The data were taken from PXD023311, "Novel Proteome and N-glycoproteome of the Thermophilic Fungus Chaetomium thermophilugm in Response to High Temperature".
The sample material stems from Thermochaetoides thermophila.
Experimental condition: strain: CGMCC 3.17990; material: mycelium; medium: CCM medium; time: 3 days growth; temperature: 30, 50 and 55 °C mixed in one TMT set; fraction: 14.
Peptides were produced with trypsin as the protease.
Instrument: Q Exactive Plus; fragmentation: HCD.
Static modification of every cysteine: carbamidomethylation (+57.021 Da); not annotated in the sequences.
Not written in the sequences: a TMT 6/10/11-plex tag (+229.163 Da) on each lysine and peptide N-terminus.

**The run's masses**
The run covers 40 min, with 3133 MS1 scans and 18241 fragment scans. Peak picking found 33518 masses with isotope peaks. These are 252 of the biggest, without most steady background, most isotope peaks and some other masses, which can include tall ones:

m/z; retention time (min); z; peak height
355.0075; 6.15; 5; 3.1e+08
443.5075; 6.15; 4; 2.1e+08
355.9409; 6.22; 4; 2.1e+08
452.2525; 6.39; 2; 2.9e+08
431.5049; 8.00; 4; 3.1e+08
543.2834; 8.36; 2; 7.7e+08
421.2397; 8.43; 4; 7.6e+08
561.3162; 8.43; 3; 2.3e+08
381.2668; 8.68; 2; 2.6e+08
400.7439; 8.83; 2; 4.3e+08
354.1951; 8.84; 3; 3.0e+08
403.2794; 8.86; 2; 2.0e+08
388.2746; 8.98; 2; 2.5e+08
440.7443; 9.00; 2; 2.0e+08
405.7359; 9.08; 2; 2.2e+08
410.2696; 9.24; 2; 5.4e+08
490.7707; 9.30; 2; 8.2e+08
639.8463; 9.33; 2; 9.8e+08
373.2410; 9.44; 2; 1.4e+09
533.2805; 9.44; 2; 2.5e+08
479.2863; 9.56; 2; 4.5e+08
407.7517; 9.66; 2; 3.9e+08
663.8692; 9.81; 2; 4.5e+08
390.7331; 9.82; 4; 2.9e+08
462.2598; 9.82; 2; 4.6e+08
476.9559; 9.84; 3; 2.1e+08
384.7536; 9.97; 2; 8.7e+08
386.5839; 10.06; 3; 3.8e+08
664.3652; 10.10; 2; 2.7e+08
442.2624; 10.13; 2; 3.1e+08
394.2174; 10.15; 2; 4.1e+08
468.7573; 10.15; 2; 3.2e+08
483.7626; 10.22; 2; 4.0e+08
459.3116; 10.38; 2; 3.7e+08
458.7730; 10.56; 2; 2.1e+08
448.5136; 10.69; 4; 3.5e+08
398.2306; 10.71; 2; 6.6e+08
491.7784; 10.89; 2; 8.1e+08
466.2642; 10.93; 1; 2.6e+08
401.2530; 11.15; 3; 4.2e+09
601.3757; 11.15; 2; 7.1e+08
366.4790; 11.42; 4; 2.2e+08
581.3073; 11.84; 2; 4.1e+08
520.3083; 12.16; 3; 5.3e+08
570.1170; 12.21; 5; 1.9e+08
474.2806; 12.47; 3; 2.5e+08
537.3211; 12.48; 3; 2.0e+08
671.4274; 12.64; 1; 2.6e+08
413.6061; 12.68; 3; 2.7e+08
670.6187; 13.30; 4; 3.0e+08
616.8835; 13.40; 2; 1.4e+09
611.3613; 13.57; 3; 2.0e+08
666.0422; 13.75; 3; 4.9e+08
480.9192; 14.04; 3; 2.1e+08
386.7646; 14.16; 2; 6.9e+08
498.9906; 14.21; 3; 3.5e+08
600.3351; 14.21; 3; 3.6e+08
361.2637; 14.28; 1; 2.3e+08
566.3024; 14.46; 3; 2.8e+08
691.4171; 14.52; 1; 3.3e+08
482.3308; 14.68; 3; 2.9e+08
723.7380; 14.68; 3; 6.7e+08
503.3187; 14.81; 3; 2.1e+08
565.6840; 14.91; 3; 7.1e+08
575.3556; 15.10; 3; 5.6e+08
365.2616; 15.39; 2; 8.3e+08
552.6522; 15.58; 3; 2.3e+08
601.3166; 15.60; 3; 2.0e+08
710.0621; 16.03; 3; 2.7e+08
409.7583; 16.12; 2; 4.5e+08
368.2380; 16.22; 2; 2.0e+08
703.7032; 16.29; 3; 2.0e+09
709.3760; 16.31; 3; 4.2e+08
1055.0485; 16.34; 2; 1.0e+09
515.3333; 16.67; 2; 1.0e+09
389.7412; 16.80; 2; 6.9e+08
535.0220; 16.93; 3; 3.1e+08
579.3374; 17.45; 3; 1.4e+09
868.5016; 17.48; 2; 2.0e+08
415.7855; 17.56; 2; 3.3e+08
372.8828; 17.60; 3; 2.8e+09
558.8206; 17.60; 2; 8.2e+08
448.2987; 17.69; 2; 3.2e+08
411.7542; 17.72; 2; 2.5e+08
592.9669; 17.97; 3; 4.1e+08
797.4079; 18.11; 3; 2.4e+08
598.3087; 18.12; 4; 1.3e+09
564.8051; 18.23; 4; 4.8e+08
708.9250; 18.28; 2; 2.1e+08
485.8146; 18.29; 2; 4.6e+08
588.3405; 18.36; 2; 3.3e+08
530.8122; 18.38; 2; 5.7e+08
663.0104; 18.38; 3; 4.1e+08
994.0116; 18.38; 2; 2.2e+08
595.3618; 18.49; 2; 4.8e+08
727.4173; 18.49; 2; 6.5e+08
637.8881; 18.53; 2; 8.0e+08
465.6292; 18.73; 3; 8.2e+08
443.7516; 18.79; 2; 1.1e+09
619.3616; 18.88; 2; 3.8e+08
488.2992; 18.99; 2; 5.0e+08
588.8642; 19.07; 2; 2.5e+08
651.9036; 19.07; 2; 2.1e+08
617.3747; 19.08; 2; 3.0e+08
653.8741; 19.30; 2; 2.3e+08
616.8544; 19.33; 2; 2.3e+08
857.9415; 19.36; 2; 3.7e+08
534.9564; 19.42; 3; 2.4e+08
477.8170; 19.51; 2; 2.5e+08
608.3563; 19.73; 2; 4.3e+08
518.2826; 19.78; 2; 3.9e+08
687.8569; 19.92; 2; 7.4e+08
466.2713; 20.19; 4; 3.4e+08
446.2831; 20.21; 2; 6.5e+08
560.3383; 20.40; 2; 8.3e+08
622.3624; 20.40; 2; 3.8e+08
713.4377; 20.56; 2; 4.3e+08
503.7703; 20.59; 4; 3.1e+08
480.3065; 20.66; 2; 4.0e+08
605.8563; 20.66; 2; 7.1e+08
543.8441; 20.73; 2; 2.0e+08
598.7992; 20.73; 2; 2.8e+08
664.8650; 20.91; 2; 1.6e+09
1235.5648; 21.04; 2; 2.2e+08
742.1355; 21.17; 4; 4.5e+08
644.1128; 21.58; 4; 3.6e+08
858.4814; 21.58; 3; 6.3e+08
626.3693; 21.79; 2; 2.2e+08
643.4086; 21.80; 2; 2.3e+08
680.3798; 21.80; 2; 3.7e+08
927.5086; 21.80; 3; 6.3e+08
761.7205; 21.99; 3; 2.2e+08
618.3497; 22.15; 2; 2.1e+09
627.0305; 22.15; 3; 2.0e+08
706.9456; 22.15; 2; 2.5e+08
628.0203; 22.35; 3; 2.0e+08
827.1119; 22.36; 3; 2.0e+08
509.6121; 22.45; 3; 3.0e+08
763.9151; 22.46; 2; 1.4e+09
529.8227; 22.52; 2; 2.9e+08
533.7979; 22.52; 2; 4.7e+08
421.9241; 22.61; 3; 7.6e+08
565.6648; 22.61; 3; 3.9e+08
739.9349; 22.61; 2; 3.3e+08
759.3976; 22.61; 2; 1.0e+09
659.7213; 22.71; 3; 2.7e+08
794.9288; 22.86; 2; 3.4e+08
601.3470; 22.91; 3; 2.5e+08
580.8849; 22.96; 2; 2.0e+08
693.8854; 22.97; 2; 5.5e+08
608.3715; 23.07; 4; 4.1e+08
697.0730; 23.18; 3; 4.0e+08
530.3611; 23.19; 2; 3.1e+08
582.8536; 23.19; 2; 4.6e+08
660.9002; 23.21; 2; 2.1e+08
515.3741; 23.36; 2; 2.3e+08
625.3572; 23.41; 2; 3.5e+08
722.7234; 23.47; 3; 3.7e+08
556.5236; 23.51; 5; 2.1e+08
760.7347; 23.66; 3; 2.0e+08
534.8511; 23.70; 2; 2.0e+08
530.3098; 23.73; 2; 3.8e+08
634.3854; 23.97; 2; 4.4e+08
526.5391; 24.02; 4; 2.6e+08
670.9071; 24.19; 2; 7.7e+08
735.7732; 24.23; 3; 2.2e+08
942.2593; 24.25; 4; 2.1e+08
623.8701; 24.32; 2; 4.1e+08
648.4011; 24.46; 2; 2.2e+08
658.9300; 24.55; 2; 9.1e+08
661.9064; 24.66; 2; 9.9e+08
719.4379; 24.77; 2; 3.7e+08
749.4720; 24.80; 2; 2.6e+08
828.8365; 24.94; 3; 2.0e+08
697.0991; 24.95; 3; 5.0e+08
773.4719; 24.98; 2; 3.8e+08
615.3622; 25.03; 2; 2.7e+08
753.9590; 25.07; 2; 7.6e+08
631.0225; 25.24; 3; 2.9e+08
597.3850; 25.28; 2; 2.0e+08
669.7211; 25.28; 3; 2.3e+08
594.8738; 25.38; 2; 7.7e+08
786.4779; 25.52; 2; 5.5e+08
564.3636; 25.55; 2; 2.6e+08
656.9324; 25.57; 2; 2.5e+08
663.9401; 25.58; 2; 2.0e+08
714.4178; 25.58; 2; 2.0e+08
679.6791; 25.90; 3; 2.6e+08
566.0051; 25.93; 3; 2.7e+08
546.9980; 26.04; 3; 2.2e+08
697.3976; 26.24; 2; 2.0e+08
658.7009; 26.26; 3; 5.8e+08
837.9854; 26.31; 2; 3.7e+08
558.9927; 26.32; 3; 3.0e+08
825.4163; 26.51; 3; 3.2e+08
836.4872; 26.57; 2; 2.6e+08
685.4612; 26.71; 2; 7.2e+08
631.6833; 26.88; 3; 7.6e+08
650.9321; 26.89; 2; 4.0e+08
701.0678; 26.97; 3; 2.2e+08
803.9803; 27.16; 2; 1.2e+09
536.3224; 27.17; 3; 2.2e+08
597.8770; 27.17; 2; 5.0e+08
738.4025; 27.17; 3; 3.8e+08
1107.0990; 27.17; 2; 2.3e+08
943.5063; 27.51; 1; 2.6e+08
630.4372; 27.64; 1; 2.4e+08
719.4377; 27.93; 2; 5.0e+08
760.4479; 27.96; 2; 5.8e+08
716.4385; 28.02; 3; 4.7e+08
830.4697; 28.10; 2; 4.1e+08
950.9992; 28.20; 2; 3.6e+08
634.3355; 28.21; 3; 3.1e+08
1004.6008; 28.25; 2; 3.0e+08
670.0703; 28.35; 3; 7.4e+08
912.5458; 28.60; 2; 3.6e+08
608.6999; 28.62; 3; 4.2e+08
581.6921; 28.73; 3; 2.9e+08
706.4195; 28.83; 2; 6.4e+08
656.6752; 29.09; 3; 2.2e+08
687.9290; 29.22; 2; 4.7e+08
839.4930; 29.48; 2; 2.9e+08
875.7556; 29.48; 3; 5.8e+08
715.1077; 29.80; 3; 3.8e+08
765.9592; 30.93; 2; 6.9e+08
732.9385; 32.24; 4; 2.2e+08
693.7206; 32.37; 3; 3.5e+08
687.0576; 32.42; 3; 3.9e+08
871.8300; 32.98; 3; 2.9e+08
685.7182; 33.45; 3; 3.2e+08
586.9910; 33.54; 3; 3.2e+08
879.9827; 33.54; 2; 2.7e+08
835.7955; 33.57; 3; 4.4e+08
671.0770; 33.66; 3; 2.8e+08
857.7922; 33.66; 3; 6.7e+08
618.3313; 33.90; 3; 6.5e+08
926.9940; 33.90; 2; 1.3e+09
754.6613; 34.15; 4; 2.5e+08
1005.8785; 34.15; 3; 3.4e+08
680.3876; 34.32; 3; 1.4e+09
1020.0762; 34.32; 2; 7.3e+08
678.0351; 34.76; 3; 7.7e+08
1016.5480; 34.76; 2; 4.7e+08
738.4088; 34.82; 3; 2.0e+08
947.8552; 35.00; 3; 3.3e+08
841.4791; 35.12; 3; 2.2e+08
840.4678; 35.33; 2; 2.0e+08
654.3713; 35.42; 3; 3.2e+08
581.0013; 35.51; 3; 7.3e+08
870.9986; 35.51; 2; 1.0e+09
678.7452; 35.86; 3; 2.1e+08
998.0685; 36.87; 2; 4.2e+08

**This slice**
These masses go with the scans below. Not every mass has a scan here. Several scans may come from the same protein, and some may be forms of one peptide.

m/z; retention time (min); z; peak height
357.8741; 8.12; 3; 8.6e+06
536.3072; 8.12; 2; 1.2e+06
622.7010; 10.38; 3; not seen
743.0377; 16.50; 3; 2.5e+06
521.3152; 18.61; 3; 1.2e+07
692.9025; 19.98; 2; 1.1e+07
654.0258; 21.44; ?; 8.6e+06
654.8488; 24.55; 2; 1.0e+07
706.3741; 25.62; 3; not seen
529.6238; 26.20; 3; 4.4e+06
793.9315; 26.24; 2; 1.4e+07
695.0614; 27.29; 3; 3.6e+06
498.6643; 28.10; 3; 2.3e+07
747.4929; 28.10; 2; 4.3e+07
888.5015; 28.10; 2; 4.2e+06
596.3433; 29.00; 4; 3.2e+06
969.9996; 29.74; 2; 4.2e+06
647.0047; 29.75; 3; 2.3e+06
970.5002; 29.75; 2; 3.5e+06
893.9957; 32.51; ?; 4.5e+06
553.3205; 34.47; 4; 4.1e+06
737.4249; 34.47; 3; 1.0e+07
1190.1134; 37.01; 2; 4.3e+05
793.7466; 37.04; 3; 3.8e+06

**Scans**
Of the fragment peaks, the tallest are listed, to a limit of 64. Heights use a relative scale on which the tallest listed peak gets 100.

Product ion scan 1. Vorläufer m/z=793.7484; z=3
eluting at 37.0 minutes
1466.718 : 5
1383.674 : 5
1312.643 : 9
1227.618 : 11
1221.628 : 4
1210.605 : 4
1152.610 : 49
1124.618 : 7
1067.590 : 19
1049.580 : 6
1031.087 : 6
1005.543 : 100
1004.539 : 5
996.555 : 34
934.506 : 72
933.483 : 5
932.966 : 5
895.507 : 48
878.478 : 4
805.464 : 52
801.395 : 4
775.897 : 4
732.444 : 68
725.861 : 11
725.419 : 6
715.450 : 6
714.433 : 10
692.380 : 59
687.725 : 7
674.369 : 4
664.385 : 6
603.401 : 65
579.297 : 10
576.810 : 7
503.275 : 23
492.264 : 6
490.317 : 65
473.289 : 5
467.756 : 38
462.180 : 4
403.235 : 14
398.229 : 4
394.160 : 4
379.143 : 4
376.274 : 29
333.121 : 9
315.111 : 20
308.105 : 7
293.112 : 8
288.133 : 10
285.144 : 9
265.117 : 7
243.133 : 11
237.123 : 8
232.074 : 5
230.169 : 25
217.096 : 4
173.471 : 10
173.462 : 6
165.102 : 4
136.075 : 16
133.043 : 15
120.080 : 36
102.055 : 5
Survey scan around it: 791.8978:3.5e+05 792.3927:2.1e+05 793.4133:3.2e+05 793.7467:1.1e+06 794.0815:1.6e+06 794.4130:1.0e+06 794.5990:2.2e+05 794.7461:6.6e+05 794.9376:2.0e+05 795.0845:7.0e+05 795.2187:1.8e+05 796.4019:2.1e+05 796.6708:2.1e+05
Top hit: FDSILEAFCATYELNK
Confidence in the match: firm, 99%
Marked peaks: imm. E at 102.055 | imm. F at 120.080 | imm. C(cam) at 133.043 | imm. Y at 136.075 | intact tag at 230.169 | internal CA at 232.074 | internal TY-CO at 237.123 | internal LE at 243.133 | internal TY at 265.117 | internal YE at 293.112 | internal FC at 308.105 | internal CAT-H2O at 315.111 | internal CAT at 333.121 | y1+ at 376.274 | internal AFC at 379.143 | internal TYE at 394.160 | y2-NH3+ at 473.289 | y2+ at 490.317 | b2+ at 492.264 | b3+ at 579.297 | y3+ at 603.401 | a4+ at 664.385 | b4-H2O+ at 674.369 | b4+ at 692.380 | y4-H2O+ at 714.433 | y4+ at 732.444 | b5+ at 805.464 | y5-NH3+ at 878.478 | y5+ at 895.507 | b6+ at 934.506 | y6+ at 996.555 | b7+ at 1005.543 | y7-H2O+ at 1049.580 | y7+ at 1067.590 | a8+ at 1124.618 | b8+ at 1152.610 | y8-NH3+ at 1210.605 | y8+ at 1227.618 | b9+ at 1312.643 | b10+ at 1383.674 | b11-H2O+ at 1466.718

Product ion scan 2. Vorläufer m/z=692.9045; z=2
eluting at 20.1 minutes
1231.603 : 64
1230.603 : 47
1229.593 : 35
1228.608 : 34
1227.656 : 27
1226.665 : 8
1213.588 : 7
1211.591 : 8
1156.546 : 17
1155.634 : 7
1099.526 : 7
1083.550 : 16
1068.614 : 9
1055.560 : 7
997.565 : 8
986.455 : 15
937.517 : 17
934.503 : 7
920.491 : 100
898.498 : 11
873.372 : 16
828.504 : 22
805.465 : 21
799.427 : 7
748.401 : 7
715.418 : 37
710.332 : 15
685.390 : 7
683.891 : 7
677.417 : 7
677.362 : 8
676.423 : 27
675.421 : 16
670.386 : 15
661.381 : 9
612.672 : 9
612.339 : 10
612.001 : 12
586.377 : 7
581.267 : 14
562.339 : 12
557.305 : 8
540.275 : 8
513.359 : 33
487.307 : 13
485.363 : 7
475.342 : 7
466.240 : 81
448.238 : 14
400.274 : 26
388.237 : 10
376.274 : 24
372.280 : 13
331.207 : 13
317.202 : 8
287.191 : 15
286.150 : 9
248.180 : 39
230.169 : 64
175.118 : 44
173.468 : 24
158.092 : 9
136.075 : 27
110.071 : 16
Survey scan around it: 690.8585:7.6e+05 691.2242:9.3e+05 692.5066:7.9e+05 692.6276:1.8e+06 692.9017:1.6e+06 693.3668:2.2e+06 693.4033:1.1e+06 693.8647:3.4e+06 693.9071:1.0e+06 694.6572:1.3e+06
Top hit: SAVVEIPEGVR
Confidence in the match: firm, 99%
Marked peaks: y1-NH3+ at 158.092 | y1+ at 175.118 | intact tag at 230.169 | b1+ at 317.202 | y3+ at 331.207 | b2+ at 388.237 | b3+ at 487.307 | y5-NH3+ at 540.275 | y5+ at 557.305 | b4+ at 586.377 | y6+ at 670.386 | precursor-H2O++ at 683.891 | b5+ at 715.418 | y7+ at 799.427 | b6+ at 828.504 | y8+ at 898.498 | y9+ at 997.565 | y10+ at 1068.614

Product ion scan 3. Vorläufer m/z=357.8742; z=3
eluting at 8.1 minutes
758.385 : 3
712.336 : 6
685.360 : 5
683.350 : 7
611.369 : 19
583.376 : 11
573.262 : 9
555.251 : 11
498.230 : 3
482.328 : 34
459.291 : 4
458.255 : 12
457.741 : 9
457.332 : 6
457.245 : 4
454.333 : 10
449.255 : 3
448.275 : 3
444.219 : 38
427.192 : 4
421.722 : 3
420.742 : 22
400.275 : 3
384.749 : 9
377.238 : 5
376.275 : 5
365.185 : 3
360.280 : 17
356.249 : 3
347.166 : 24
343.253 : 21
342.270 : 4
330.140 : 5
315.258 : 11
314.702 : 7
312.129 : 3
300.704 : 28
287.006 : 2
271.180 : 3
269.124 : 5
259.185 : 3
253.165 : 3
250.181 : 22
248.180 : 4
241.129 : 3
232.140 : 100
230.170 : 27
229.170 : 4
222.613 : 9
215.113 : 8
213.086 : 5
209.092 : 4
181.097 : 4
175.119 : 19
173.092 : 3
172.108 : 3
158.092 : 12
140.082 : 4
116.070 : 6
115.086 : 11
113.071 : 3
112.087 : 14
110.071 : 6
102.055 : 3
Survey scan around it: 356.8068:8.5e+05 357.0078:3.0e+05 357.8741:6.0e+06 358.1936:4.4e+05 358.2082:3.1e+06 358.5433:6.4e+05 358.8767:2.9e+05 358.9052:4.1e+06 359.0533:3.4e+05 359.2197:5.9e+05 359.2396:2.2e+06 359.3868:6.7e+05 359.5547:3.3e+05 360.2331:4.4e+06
Top hit: LREPDGR
Confidence in the match: firm, 99%
Marked peaks: imm. E at 102.055 | imm. R-NH3 at 112.087 | y1-NH3+ at 158.092 | y1+ at 175.119 | internal PD at 213.086 | y2-NH3+ at 215.113 | y4++ at 222.613 | intact tag at 230.170 | y2+ at 232.140 | b2++ at 250.181 | b3++ at 314.702 | a1+ at 315.258 | y3-NH3+ at 330.140 | b1+ at 343.253 | y3+ at 347.166 | y6++ at 365.185 | b5++ at 420.742 | y4-NH3+ at 427.192 | y4+ at 444.219 | b6++ at 449.255 | b2-NH3+ at 482.328 | internal REPD at 498.230 | y5-H2O+ at 555.251 | y5+ at 573.262 | b3-NH3+ at 611.369 | y6-NH3+ at 712.336

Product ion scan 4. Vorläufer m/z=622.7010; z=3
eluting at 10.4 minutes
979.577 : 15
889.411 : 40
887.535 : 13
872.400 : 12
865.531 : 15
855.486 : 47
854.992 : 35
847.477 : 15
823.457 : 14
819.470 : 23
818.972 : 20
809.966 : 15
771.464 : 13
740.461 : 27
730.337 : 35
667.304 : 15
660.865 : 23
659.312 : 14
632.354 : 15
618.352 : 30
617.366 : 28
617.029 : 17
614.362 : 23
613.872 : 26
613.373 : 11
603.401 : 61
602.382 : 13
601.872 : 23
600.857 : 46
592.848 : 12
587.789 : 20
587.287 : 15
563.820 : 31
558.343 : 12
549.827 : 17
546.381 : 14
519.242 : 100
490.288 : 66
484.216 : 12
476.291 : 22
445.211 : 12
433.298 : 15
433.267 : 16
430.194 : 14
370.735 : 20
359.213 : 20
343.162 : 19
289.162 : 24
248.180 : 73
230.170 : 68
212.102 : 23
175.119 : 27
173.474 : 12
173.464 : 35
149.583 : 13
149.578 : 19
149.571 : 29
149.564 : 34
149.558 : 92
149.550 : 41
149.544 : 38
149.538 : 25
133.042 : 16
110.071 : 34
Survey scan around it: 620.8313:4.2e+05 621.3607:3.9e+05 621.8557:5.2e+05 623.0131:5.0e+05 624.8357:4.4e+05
Top hit: unassigned

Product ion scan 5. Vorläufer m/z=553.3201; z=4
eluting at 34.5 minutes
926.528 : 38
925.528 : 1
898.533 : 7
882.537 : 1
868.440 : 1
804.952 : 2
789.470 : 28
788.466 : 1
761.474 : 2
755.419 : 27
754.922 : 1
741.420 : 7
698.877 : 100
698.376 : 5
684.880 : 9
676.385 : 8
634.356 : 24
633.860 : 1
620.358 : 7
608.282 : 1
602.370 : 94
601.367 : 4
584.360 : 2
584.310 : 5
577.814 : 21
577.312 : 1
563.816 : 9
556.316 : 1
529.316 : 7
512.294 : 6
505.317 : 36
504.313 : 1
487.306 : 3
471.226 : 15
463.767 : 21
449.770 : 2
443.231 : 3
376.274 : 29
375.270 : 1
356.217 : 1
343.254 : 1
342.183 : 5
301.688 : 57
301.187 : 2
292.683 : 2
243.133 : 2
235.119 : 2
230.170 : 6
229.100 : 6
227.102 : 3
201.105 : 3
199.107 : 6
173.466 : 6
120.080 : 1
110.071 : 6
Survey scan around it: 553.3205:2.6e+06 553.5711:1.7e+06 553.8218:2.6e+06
Top hit: IADFLHPMLELVPEK
Confidence in the match: firm, 99%
Marked peaks: imm. H at 110.071 | imm. F at 120.080 | internal PE-CO at 199.107 | internal PM-CO at 201.105 | internal PE at 227.102 | internal PM at 229.100 | intact tag at 230.170 | internal HP at 235.119 | internal LE at 243.133 | y3-H2O++ at 292.683 | y3++ at 301.688 | internal PML at 342.183 | b1+ at 343.254 | internal LEL at 356.217 | y1+ at 376.274 | b6++ at 463.767 | internal PMLE at 471.226 | y2-H2O+ at 487.306 | y2+ at 505.317 | b7++ at 512.294 | b3+ at 529.316 | b8++ at 577.814 | internal PMLEL at 584.310 | y3-H2O+ at 584.360 | y3+ at 602.370 | b9++ at 634.356 | b4+ at 676.385 | b10++ at 698.877 | b11++ at 755.419 | a5+ at 761.474 | b5+ at 789.470 | b12++ at 804.952 | a6+ at 898.533 | b6+ at 926.528

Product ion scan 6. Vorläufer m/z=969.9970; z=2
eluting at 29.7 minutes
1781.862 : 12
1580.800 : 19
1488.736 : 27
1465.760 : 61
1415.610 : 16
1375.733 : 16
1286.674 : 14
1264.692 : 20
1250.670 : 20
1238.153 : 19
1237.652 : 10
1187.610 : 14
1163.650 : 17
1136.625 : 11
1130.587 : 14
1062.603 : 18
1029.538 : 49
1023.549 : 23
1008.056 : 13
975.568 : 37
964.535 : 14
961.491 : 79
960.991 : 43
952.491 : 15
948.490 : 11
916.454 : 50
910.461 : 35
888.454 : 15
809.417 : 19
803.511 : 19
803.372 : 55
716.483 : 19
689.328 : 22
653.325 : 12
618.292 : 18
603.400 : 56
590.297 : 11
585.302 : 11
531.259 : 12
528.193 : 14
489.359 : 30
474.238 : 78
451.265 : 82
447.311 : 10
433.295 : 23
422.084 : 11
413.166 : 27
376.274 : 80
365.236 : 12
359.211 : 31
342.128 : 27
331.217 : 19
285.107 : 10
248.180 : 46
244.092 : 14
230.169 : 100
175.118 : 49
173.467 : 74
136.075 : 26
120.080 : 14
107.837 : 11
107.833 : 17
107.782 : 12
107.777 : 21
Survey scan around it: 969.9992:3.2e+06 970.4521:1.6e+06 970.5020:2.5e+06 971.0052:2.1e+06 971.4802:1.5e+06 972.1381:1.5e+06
Top hit: EDGSANLLTGVSDYIR
Confidence in the match: firm, 99%
Marked peaks: imm. Y at 136.075 | y1+ at 175.118 | intact tag at 230.169 | a1+ at 331.217 | b1+ at 359.211 | y3+ at 451.265 | b2+ at 474.238 | b3+ at 531.259 | a4+ at 590.297 | b4+ at 618.292 | y5+ at 653.325 | b5+ at 689.328 | b6+ at 803.372 | y7+ at 809.417 | a7+ at 888.454 | y8+ at 910.461 | b7+ at 916.454 | precursor-H2O++ at 960.991 | precursor-NH3++ at 961.491 | y9+ at 1023.549 | b8+ at 1029.538 | b9+ at 1130.587 | y10+ at 1136.625 | b10+ at 1187.610 | y11+ at 1250.670 | b11+ at 1286.674 | y14+ at 1465.760 | b13+ at 1488.736 | y15+ at 1580.800

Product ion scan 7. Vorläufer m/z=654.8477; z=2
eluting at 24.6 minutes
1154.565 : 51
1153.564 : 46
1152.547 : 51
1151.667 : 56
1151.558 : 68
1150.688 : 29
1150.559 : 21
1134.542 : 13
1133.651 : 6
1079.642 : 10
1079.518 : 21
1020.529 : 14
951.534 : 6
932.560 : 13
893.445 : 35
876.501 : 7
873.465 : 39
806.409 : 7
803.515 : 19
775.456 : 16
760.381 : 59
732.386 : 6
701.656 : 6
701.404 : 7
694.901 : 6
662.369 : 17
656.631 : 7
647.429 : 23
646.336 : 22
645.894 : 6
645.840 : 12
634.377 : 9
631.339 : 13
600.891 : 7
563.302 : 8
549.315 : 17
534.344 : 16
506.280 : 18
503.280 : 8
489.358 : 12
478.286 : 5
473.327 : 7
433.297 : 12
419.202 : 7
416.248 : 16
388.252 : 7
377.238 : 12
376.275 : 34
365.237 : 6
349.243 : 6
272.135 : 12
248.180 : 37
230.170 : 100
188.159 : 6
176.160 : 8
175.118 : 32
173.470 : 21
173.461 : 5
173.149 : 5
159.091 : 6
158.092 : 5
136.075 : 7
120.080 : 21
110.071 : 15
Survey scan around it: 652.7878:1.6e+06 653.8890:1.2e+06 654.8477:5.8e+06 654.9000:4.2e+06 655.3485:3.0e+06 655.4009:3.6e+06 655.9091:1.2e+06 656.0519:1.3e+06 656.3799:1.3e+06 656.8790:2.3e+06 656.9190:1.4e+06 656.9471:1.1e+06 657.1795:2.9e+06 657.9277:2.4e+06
Top hit: WSQEIFNR
Confidence in the match: firm, 99%
Marked peaks: imm. F at 120.080 | y1-NH3+ at 158.092 | imm. W at 159.091 | y1+ at 175.118 | intact tag at 230.170 | y2-NH3+ at 272.135 | a1+ at 388.252 | b1+ at 416.248 | y3-NH3+ at 419.202 | b2+ at 503.280 | y4+ at 549.315 | b3+ at 631.339 | precursor-H2O++ at 645.840 | precursor-NH3++ at 646.336 | a4+ at 732.386 | b4+ at 760.381 | y6+ at 806.409 | b5+ at 873.465 | y7+ at 893.445 | b6+ at 1020.529
Probable co-eluting peptide: FEGVLTGK (2+), giving y1+ at 376.275 | y2+ at 433.297 | b2+ at 506.280 | y3+ at 534.344 | b3+ at 563.302 | y4+ at 647.429 | b4+ at 662.369 | b5+ at 775.456 | y6+ at 803.515 | b6+ at 876.501 | y7+ at 932.560

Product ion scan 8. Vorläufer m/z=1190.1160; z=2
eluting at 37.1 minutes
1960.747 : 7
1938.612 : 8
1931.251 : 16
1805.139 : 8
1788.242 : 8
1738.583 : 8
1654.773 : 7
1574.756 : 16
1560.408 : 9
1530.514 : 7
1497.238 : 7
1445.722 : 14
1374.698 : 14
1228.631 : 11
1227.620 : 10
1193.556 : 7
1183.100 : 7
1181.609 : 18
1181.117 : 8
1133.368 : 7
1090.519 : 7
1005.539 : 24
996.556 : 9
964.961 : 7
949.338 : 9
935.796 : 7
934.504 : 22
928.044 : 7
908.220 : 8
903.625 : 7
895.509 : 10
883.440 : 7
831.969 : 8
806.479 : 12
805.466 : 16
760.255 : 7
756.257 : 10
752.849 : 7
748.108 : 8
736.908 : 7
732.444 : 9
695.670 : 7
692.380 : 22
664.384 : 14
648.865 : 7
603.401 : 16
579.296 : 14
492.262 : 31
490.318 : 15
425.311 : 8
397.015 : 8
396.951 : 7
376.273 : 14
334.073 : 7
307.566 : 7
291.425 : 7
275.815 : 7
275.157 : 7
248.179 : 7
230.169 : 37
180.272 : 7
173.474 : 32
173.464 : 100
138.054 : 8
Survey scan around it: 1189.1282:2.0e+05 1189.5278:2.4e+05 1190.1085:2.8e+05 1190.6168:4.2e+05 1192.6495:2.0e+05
The same neutral mass as scan 1, in a different charge state and at about the same time. Shared peaks include scan 1's b7+, y1+, y2+, y3+, y4+, y5+, y6+ and y8+.
Top hit: FDSILEAFCATYELNK
Confidence in the match: firm, 99%
Marked peaks: intact tag at 230.169 | y1+ at 376.273 | y2+ at 490.318 | b2+ at 492.262 | b3+ at 579.296 | y3+ at 603.401 | a4+ at 664.384 | b4+ at 692.380 | y4+ at 732.444 | b5+ at 805.466 | y5+ at 895.509 | b6+ at 934.504 | y6+ at 996.556 | b7+ at 1005.539 | precursor-H2O++ at 1181.117 | precursor-NH3++ at 1181.609 | y8+ at 1227.620 | y8+ isotope at 1228.631 | y9+ at 1374.698 | y10+ at 1445.722 | y11+ at 1574.756

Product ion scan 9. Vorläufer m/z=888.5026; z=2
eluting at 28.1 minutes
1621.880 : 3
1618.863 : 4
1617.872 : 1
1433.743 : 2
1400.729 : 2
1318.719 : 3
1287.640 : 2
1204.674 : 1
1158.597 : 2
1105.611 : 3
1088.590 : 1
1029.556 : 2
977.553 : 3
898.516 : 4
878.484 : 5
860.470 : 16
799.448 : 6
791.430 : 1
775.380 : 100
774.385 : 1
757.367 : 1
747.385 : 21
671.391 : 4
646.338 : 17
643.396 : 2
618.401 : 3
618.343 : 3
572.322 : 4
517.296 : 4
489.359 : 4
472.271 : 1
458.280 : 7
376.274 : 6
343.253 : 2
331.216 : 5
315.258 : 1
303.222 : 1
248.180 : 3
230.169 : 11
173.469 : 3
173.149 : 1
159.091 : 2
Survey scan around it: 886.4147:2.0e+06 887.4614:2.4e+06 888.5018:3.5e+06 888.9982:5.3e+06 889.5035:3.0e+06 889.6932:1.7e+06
Top hit: LDNVQVMEELK
Confidence in the match: firm, 99%
Marked peaks: intact tag at 230.169 | a1+ at 315.258 | b1+ at 343.253 | y1+ at 376.274 | b2+ at 458.280 | y2+ at 489.359 | b3+ at 572.322 | y3+ at 618.401 | a4+ at 643.396 | b4+ at 671.391 | b5+ at 799.448 | y5-H2O+ at 860.470 | y5+ at 878.484 | b6+ at 898.516 | y6+ at 977.553 | b7+ at 1029.556 | y7-NH3+ at 1088.590 | y7+ at 1105.611 | b8+ at 1158.597 | y8+ at 1204.674 | b9+ at 1287.640 | y9+ at 1318.719 | b10+ at 1400.729 | y10+ at 1433.743

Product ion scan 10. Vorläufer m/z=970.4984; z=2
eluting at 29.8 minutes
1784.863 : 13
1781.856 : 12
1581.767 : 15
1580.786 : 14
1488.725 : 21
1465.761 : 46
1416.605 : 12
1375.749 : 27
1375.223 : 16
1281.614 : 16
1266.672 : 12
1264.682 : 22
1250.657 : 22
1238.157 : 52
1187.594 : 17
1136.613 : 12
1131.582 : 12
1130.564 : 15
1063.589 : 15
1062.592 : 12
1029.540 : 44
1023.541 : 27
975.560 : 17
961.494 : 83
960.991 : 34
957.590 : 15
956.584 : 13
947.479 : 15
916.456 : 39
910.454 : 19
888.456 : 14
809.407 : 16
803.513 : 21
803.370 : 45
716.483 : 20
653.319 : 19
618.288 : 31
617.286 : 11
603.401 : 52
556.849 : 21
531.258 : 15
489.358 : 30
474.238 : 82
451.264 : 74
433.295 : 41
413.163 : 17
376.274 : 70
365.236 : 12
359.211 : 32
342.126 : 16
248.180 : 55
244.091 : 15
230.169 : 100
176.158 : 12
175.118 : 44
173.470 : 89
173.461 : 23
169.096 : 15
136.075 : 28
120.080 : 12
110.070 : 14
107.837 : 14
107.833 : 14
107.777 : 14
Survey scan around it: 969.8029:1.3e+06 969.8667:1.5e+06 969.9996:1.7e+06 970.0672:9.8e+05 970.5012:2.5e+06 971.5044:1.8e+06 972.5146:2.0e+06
Top hit: EDGSANLLTGVSDYIR isolated at M+1
Confidence in the match: firm, 99%
Marked peaks: imm. Y at 136.075 | y1+ at 175.118 | intact tag at 230.169 | b1+ at 359.211 | y3+ at 451.264 | b2+ at 474.238 | b3+ at 531.258 | b4+ at 618.288 | y5+ at 653.319 | b6+ at 803.370 | y7+ at 809.407 | a7+ at 888.456 | y8+ at 910.454 | b7+ at 916.456 | precursor-H2O++ at 960.991 | precursor-NH3++ at 961.494 | y9+ at 1023.541 | b8+ at 1029.540 | b9+ at 1130.564 | y10+ at 1136.613 | b10+ at 1187.594 | y11+ at 1250.657 | y14+ at 1465.761 | b13+ at 1488.725 | y15+ at 1580.786

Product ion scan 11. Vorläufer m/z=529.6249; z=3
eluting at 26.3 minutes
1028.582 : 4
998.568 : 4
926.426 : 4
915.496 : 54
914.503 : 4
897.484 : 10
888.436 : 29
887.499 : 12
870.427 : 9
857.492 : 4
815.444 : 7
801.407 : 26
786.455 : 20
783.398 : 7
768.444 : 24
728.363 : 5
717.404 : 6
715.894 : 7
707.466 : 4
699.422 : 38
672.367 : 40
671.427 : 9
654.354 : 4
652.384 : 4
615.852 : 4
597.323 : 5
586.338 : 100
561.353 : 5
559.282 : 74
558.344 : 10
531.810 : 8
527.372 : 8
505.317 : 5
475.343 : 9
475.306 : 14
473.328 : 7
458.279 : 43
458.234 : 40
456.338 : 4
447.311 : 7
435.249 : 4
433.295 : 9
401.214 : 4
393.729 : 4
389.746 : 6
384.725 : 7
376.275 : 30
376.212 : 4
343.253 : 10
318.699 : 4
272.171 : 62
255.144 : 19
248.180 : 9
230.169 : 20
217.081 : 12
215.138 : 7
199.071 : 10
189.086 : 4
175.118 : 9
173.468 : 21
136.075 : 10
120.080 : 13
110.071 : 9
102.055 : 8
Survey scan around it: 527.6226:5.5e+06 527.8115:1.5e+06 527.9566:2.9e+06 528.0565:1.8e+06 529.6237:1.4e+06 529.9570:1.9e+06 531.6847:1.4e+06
Top hit: LDQLSELTGEPR
Confidence in the match: firm, 99%
Marked peaks: imm. E at 102.055 | y1+ at 175.118 | internal SE-CO at 189.086 | internal SE-H2O at 199.071 | internal LT at 215.138 | internal SE at 217.081 | intact tag at 230.169 | y2-NH3+ at 255.144 | y2+ at 272.171 | b1+ at 343.253 | y3+ at 401.214 | y4+ at 458.234 | b2+ at 458.279 | a3+ at 558.344 | y5+ at 559.282 | b3+ at 586.338 | y6-H2O+ at 654.354 | a4+ at 671.427 | y6+ at 672.367 | b4+ at 699.422 | b5-H2O+ at 768.444 | y7-H2O+ at 783.398 | b5+ at 786.455 | y7+ at 801.407 | y8-H2O+ at 870.427 | a6+ at 887.499 | y8+ at 888.436 | b6-H2O+ at 897.484 | b6+ at 915.496 | b7+ at 1028.582

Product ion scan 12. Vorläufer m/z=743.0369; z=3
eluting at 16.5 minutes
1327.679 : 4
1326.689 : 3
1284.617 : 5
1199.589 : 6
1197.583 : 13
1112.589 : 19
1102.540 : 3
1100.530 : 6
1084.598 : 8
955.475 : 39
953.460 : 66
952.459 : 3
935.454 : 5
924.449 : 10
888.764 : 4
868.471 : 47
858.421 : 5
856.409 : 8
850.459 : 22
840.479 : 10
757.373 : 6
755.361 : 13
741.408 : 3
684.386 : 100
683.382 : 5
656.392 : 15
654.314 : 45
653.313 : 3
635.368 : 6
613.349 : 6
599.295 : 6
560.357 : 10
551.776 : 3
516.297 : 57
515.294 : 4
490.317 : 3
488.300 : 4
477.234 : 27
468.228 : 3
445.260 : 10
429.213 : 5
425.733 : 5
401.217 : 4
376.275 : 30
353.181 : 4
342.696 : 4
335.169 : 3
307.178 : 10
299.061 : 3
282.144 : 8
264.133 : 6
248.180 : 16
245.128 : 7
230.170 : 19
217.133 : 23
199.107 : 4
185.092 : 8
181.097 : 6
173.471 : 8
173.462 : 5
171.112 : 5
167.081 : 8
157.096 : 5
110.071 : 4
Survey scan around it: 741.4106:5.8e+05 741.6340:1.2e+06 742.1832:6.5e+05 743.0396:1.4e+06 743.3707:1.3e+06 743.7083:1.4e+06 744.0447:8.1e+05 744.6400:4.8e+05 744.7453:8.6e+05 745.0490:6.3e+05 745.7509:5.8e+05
Top hit: not identified

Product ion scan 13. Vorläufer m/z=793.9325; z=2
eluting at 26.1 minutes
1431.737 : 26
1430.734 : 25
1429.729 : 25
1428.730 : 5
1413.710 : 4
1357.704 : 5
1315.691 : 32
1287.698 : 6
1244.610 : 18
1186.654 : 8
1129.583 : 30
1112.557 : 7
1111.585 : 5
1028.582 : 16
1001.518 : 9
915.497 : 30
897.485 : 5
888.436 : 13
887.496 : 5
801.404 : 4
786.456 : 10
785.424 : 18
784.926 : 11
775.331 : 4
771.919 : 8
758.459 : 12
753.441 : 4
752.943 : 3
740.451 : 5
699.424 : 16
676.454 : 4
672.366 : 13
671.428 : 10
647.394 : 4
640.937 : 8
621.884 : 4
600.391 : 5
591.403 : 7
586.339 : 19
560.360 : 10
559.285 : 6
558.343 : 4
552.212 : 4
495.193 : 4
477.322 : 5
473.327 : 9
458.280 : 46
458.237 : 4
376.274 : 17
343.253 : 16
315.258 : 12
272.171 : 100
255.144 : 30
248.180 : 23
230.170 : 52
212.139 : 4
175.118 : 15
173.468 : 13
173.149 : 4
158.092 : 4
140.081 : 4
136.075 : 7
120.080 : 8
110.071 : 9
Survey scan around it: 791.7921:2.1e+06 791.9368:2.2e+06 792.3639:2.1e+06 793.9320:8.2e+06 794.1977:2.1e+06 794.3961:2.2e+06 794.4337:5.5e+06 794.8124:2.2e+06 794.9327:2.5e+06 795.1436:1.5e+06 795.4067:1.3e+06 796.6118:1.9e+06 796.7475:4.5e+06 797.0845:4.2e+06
Same neutral mass as scan 11, in a different charge state and at about the same time. Shared peaks include scan 11's b7+, y1+, y2+, y4+, y5+, y6+, y7+ and y8+.
Top hit: LDQLSELTGEPR
Confidence in the match: firm, 99%
Marked peaks: y1-NH3+ at 158.092 | y1+ at 175.118 | intact tag at 230.170 | y2-NH3+ at 255.144 | y2+ at 272.171 | a1+ at 315.258 | b1+ at 343.253 | y4+ at 458.237 | b2+ at 458.280 | a3+ at 558.343 | y5+ at 559.285 | b3+ at 586.339 | a4+ at 671.428 | y6+ at 672.366 | b4+ at 699.424 | a5+ at 758.459 | precursor-H2O++ at 784.926 | precursor-NH3++ at 785.424 | b5+ at 786.456 | y7+ at 801.404 | y8+ at 888.436 | b6-H2O+ at 897.485 | b6+ at 915.497 | y9+ at 1001.518 | b7+ at 1028.582 | y10-NH3+ at 1112.557 | y10+ at 1129.583 | b9+ at 1186.654 | y11+ at 1244.610 | a10+ at 1287.698 | b10+ at 1315.691

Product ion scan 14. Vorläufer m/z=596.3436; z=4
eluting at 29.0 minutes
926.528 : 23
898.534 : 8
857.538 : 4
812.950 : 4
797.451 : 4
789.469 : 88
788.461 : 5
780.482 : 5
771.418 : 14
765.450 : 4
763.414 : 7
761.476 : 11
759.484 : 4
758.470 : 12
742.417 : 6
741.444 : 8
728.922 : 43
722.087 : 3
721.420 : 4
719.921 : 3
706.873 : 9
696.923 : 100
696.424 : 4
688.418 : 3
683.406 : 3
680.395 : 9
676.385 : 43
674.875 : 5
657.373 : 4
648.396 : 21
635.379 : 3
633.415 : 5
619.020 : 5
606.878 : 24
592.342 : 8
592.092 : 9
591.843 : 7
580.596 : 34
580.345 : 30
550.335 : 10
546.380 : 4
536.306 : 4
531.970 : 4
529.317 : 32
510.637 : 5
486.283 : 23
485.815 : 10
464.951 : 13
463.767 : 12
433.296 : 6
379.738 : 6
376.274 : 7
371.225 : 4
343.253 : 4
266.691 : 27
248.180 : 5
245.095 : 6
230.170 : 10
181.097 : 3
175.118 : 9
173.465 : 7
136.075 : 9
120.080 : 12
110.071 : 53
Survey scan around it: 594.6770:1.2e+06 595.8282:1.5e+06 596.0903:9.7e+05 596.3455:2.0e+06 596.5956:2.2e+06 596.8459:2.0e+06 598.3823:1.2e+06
Relative to scan 5, the neutral mass is about 172.09 Da heavier. Recurring here: scan 5's b1+, b3+, b4+, b5+, b6+ and b6++.
Top hit: IADFLHPM(ox)LELVPEKR
Confidence in the match: firm, 99%
Marked peaks: imm. H at 110.071 | imm. F at 120.080 | y1+ at 175.118 | intact tag at 230.170 | internal PM(ox) at 245.095 | y2++ at 266.691 | b1+ at 343.253 | y4-NH3++ at 371.225 | y4++ at 379.738 | b6++ at 463.767 | y6++ at 485.815 | y10+++ at 486.283 | b3+ at 529.317 | y11+++ at 531.970 | y7++ at 550.335 | precursor-CH4SO++++ at 580.345 | precursor-CH4SO++++ isotope at 580.596 | precursor-H2O++++ at 591.843 | precursor-NH3++++ at 592.092 | precursor-NH3++++ isotope at 592.342 | y8++ at 606.878 | y9-CH4SO++ at 648.396 | b4+ at 676.385 | y9++ at 680.395 | y10-CH4SO++ at 696.923 | b10++ at 706.873 | y10-H2O++ at 719.921 | y10++ at 728.922 | y4-NH3+ at 741.444 | y4+ at 758.470 | a5+ at 761.476 | b11++ at 763.414 | y11-CH4SO++ at 765.450 | b5+ at 789.469 | y11++ at 797.451 | b12++ at 812.950 | y5+ at 857.538 | a6+ at 898.534 | b6+ at 926.528

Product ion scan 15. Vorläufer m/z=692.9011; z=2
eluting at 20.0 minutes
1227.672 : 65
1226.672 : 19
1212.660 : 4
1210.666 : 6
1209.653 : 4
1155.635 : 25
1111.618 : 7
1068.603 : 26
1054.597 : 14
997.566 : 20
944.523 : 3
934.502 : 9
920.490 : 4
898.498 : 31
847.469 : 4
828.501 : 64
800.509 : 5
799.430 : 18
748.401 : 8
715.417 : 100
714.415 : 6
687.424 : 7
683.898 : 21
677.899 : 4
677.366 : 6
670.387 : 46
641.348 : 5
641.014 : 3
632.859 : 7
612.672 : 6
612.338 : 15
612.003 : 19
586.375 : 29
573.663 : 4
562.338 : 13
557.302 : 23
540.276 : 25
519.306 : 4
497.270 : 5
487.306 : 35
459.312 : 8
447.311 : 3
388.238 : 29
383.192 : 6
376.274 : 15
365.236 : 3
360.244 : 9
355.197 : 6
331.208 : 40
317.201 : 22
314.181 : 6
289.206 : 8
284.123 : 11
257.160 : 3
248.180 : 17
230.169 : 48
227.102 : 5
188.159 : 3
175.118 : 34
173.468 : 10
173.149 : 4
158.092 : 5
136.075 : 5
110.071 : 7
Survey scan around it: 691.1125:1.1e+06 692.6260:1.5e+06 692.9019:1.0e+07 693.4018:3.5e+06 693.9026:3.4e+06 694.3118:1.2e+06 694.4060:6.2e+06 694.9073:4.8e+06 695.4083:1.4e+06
The same precursor as scan 2 and at about the same time. Shared peaks include scan 2's y1+, y3+, y5+, y6+, y7+, y8+, y9+ and y10+.
Top hit: SAVVEIPEGVR
Confidence in the match: firm, 99%
Marked peaks: y1-NH3+ at 158.092 | y1+ at 175.118 | internal PE at 227.102 | intact tag at 230.169 | y2-NH3+ at 257.160 | internal PEG at 284.123 | a1+ at 289.206 | y3-NH3+ at 314.181 | b1+ at 317.201 | y3+ at 331.208 | a2+ at 360.244 | internal PEGV at 383.192 | b2+ at 388.238 | a3+ at 459.312 | b3+ at 487.306 | y5-NH3+ at 540.276 | y5+ at 557.302 | b4+ at 586.375 | y6+ at 670.387 | precursor-H2O++ at 683.898 | a5+ at 687.424 | b5+ at 715.417 | y7+ at 799.430 | a6+ at 800.509 | b6+ at 828.501 | y8+ at 898.498 | y9+ at 997.566 | b8+ at 1054.597 | y10+ at 1068.603 | b9+ at 1111.618

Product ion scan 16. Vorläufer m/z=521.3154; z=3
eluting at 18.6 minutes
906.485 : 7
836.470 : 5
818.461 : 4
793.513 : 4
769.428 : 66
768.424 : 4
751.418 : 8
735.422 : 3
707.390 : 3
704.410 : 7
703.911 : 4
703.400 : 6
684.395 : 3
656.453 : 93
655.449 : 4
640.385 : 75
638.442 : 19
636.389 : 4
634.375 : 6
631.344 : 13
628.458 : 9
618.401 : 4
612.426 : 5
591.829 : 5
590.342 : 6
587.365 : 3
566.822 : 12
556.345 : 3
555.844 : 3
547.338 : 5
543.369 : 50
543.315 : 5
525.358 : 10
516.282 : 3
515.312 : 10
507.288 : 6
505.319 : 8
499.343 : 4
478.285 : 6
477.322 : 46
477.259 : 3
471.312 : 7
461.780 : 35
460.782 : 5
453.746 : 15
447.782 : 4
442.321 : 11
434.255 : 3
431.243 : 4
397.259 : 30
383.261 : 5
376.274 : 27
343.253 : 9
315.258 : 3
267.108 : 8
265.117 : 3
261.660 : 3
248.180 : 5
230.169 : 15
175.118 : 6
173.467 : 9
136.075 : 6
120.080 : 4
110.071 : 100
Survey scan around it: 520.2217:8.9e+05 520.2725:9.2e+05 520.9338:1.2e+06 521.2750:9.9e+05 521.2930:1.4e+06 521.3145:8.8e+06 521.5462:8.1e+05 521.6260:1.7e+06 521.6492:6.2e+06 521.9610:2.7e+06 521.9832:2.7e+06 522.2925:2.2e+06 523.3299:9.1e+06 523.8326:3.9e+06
Top hit: IVTLHEYTK
Confidence in the match: firm, 99%
Marked peaks: imm. H at 110.071 | imm. Y at 136.075 | intact tag at 230.169 | internal YT at 265.117 | internal HE at 267.108 | a1+ at 315.258 | b1+ at 343.253 | y1+ at 376.274 | b5++ at 397.259 | b2+ at 442.321 | y5++ at 453.746 | b6++ at 461.780 | y2+ at 477.322 | precursor-H2O+++ at 515.312 | b3-H2O+ at 525.358 | b7++ at 543.315 | b3+ at 543.369 | a4+ at 628.458 | b4-H2O+ at 638.442 | y3+ at 640.385 | b4+ at 656.453 | y4-H2O+ at 751.418 | y4+ at 769.428 | b5+ at 793.513 | y5+ at 906.485

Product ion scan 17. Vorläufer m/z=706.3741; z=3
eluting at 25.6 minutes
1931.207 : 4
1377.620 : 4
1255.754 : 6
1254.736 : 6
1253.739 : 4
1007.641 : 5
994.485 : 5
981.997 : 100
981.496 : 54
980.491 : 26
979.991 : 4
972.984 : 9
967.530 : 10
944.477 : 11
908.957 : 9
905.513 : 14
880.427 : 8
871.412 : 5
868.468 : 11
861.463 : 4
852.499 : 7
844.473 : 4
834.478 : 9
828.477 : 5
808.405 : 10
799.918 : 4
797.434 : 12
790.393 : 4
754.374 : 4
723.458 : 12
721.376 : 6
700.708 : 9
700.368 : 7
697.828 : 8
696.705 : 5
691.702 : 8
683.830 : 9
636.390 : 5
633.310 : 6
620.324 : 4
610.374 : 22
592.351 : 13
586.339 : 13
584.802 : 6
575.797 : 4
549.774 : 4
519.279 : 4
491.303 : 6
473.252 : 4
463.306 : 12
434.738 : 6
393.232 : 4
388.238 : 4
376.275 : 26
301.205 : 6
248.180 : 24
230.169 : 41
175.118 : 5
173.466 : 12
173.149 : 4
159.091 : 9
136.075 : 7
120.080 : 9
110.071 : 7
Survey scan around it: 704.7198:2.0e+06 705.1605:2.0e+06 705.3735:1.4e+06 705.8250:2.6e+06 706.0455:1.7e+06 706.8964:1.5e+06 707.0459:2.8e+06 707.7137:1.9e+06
Top hit: ASMTTSWRDEIFSK
Confidence in the match: firm, 99%
Marked peaks: imm. F at 120.080 | imm. W at 159.091 | intact tag at 230.169 | b1+ at 301.205 | y1+ at 376.275 | b2+ at 388.238 | y2+ at 463.306 | b3+ at 519.279 | b8++ at 575.797 | y3+ at 610.374 | b4+ at 620.324 | b9++ at 633.310 | b10++ at 697.828 | precursor-H2O+++ at 700.368 | precursor-H2O+++ isotope at 700.708 | b5+ at 721.376 | y4+ at 723.458 | b11++ at 754.374 | b6-H2O+ at 790.393 | y11++ at 799.918 | b6+ at 808.405 | y5+ at 852.499 | y13++ at 908.957 | y6+ at 967.530 | b7+ at 994.485 | b10-NH3+ at 1377.620

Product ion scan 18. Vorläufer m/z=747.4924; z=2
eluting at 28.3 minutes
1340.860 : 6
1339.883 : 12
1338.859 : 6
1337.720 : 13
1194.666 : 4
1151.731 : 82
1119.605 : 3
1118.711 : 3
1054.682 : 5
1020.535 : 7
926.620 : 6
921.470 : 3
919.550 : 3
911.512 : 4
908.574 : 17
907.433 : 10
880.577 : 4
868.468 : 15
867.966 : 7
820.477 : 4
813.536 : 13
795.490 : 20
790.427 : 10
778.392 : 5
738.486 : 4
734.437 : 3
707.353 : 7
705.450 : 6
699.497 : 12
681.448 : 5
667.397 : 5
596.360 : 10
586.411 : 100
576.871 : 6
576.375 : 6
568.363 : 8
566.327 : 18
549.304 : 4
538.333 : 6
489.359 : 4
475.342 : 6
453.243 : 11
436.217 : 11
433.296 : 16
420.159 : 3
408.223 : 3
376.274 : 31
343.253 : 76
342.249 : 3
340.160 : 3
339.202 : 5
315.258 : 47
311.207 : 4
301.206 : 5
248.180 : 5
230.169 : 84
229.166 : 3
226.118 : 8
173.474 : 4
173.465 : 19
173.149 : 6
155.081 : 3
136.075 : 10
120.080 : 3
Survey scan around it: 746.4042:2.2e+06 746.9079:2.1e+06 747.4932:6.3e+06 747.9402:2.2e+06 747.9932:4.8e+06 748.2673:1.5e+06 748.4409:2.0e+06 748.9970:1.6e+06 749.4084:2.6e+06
Top hit: IPGAINIPIK
Confidence in the match: firm, 99%
Marked peaks: internal PG at 155.081 | internal PGA at 226.118 | intact tag at 230.169 | a1+ at 315.258 | internal PGAI at 339.202 | b1+ at 343.253 | y1+ at 376.274 | internal PGAIN at 453.243 | y2+ at 489.359 | internal PGAINI at 566.327 | b4+ at 568.363 | y9++ at 576.375 | y3+ at 586.411 | b5+ at 681.448 | y4+ at 699.497 | precursor-H2O++ at 738.486 | b6+ at 795.490 | y5+ at 813.536 | a7+ at 880.577 | b7+ at 908.574 | y6+ at 926.620 | y8+ at 1054.682 | b9+ at 1118.711 | y9+ at 1151.731
Probable co-eluting peptide: AAGFVDMVVK (2+), giving y2+ at 475.342 | y4+ at 705.450 | b6+ at 790.427 | y5+ at 820.477 | y6+ at 919.550 | b7+ at 921.470 | b8+ at 1020.535 | b9+ at 1119.605 | y9+ at 1194.666

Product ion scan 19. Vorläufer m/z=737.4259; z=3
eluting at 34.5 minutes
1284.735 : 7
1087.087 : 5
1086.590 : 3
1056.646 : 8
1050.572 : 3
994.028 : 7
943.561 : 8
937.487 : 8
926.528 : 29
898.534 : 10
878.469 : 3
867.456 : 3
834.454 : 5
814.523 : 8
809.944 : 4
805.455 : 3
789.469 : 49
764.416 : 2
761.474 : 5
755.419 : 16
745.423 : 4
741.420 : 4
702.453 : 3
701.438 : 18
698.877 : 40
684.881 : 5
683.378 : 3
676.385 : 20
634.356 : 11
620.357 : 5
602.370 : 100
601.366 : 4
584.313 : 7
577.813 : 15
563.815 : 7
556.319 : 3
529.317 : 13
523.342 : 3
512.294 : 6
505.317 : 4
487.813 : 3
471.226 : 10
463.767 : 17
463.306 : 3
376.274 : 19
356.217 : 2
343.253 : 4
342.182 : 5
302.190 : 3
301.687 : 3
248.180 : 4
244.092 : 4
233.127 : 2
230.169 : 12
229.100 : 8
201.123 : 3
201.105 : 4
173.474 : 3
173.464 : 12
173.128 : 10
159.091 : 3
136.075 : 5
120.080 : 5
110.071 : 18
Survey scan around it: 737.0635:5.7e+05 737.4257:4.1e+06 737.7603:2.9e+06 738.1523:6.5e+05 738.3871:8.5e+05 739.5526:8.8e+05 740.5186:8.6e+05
Same neutral mass as scan 5, in a different charge state and at about the same time. Shared peaks include that scan's b8++, b9++, b10++, b11++, y1+, y2+, y3+ and y3++.
Top hit: IADFLHPMLELVPEK
Confidence in the match: firm, 99%
Marked peaks: imm. H at 110.071 | imm. F at 120.080 | internal PM-CO at 201.105 | internal PM at 229.100 | intact tag at 230.169 | y3++ at 301.687 | internal PML at 342.182 | b1+ at 343.253 | internal LEL at 356.217 | y1+ at 376.274 | b6++ at 463.767 | internal PMLE at 471.226 | y2+ at 505.317 | b7++ at 512.294 | b3+ at 529.317 | b8++ at 577.813 | internal PMLEL at 584.313 | y3+ at 602.370 | b9++ at 634.356 | b4+ at 676.385 | internal PMLELV at 683.378 | b10++ at 698.877 | y4+ at 701.438 | b11++ at 755.419 | a5+ at 761.474 | b5+ at 789.469 | y5+ at 814.523 | a6+ at 898.534 | b6+ at 926.528 | y6+ at 943.561 | y7+ at 1056.646 | y9+ at 1284.735

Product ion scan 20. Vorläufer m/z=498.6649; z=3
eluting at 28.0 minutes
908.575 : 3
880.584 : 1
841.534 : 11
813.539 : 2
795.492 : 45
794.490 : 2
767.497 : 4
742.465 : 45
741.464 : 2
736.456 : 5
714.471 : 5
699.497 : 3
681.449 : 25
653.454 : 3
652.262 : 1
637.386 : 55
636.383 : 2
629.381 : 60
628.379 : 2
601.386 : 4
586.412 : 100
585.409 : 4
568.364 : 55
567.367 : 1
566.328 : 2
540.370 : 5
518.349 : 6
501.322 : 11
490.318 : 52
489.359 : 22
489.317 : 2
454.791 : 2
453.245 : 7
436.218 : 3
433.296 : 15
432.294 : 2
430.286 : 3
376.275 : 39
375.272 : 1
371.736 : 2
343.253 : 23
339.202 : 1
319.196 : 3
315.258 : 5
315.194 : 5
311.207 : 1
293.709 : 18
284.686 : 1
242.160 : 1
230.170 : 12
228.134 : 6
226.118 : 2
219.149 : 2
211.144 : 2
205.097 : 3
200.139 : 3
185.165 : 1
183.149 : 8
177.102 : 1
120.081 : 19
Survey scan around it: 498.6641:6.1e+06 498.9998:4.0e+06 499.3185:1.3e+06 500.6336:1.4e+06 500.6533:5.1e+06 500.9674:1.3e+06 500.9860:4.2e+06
Same neutral mass as scan 18, in a different charge state and at about the same time. Recurring here: that scan's b5+, b6+, b7+, y1+, y2+, y3+, y4+ and y5+.
Top hit: IPGAINIPIK
Confidence in the match: firm, 99%
Marked peaks: internal IP-CO at 183.149 | internal IN-CO at 200.139 | internal IP at 211.144 | internal PGA at 226.118 | internal IN at 228.134 | intact tag at 230.170 | y3++ at 293.709 | a1+ at 315.258 | internal PGAI at 339.202 | b1+ at 343.253 | y1+ at 376.275 | internal PGAIN at 453.245 | y2+ at 489.359 | a4+ at 540.370 | internal PGAINI at 566.328 | b4+ at 568.364 | y3+ at 586.412 | a5+ at 653.454 | b5+ at 681.449 | y4+ at 699.497 | a6+ at 767.497 | b6+ at 795.492 | y5+ at 813.539 | a7+ at 880.584 | b7+ at 908.575

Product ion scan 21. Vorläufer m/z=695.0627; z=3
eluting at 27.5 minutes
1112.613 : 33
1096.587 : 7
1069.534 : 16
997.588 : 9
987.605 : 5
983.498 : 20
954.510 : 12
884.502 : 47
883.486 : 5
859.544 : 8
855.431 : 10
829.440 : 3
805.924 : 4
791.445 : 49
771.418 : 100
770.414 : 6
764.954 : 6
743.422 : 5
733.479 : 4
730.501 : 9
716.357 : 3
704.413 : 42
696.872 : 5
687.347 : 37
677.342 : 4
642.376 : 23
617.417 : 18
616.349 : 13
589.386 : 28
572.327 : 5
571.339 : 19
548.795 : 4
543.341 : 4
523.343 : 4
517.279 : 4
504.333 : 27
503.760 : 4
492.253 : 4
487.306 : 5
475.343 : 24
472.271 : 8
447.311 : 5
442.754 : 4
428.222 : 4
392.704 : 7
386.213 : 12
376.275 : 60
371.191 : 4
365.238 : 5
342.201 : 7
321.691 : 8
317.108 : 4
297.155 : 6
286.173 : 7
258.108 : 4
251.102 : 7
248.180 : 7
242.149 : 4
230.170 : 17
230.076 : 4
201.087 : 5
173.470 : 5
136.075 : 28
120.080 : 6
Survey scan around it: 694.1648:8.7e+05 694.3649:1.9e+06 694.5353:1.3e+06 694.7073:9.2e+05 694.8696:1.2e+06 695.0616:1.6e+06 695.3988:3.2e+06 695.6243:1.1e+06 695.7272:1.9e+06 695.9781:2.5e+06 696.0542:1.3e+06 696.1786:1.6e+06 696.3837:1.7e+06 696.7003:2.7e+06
Top hit: DVQDPAQIQELIQK
Confidence in the match: firm, 99%
Marked peaks: intact tag at 230.170 | internal PAQ at 297.155 | internal IQE at 371.191 | y1+ at 376.275 | y2-NH3+ at 487.306 | y2+ at 504.333 | b3+ at 572.327 | y3+ at 617.417 | b4+ at 687.347 | y4+ at 730.501 | y5+ at 859.544 | b7+ at 983.498 | y6+ at 987.605 | b8+ at 1096.587

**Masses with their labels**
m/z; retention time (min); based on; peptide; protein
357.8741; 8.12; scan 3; LREPDGR; CENP-V/GFA domain-containing protein (G0SBC4)
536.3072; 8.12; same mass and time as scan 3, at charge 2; LREPDGR; CENP-V/GFA domain-containing protein (G0SBC4)
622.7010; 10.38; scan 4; unknown; -
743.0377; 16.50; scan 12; unknown; -
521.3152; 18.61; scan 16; IVTLHEYTK; AB hydrolase-1 domain-containing protein (G0RYS6)
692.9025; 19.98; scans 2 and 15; SAVVEIPEGVR; CENP-V/GFA domain-containing protein (G0SBC4)
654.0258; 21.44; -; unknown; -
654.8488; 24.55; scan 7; WSQEIFNR; non-specific serine/threonine protein kinase (G0RZT6)
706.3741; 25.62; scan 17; ASMTTSWRDEIFSK; AB hydrolase-1 domain-containing protein (G0RYS6)
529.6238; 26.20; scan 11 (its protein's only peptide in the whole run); LDQLSELTGEPR; Putative vesicle transport V-snare protein (G0SF19) (rests on one peptide)
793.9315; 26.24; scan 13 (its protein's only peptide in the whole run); LDQLSELTGEPR; Putative vesicle transport V-snare protein (G0SF19) (rests on one peptide)
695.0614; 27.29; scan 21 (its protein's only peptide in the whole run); DVQDPAQIQELIQK; Complex 1 LYR protein domain-containing protein (G0S144) (rests on one peptide)
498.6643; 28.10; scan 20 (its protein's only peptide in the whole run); IPGAINIPIK; Thiosulfate sulfurtransferase-like protein (G0S8G2) (rests on one peptide)
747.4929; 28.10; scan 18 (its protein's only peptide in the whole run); IPGAINIPIK; Thiosulfate sulfurtransferase-like protein (G0S8G2) (rests on one peptide)
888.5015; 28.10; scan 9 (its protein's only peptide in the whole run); LDNVQVMEELK; LSM complex subunit LSm2 (G0RZN3) (rests on one peptide)
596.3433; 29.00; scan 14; IADFLHPM(ox)LELVPEKR; non-specific serine/threonine protein kinase (G0RZT6)
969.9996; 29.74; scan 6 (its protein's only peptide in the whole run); EDGSANLLTGVSDYIR; Protein farnesyltransferase subunit beta (G0SAH2) (rests on one peptide)
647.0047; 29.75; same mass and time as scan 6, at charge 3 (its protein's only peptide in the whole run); EDGSANLLTGVSDYIR; Protein farnesyltransferase subunit beta (G0SAH2) (rests on one peptide)
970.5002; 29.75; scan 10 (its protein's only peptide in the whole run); EDGSANLLTGVSDYIR isolated at M+1; Protein farnesyltransferase subunit beta (G0SAH2) (rests on one peptide)
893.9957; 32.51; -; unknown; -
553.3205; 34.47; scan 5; IADFLHPMLELVPEK; non-specific serine/threonine protein kinase (G0RZT6)
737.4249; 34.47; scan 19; IADFLHPMLELVPEK; non-specific serine/threonine protein kinase (G0RZT6)
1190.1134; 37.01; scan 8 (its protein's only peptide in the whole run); FDSILEAFCATYELNK; HECT-type E3 ubiquitin transferase (G0RY44) (rests on one peptide)
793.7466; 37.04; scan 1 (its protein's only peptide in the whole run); FDSILEAFCATYELNK; HECT-type E3 ubiquitin transferase (G0RY44) (rests on one peptide)

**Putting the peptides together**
- Scans 2, 3 and 15: 2 peptides of CENP-V/GFA domain-containing protein (CTHT_0049730, G0SBC4, Chaetomium thermophilum). These scans cover residues 88-94 and 121-131 of its 141 residues.
- Scans 5, 7, 14 and 19: 3 peptides of non-specific serine/threonine protein kinase (CTHT_0004130, G0RZT6, Chaetomium thermophilum). These scans cover residues 463-470 and 503-518 of its 563 residues.
- Scans 16 and 17: 2 peptides of AB hydrolase-1 domain-containing protein (CTHT_0007740, G0RYS6, Chaetomium thermophilum). These scans cover residues 185-193 and 204-217 of its 542 residues.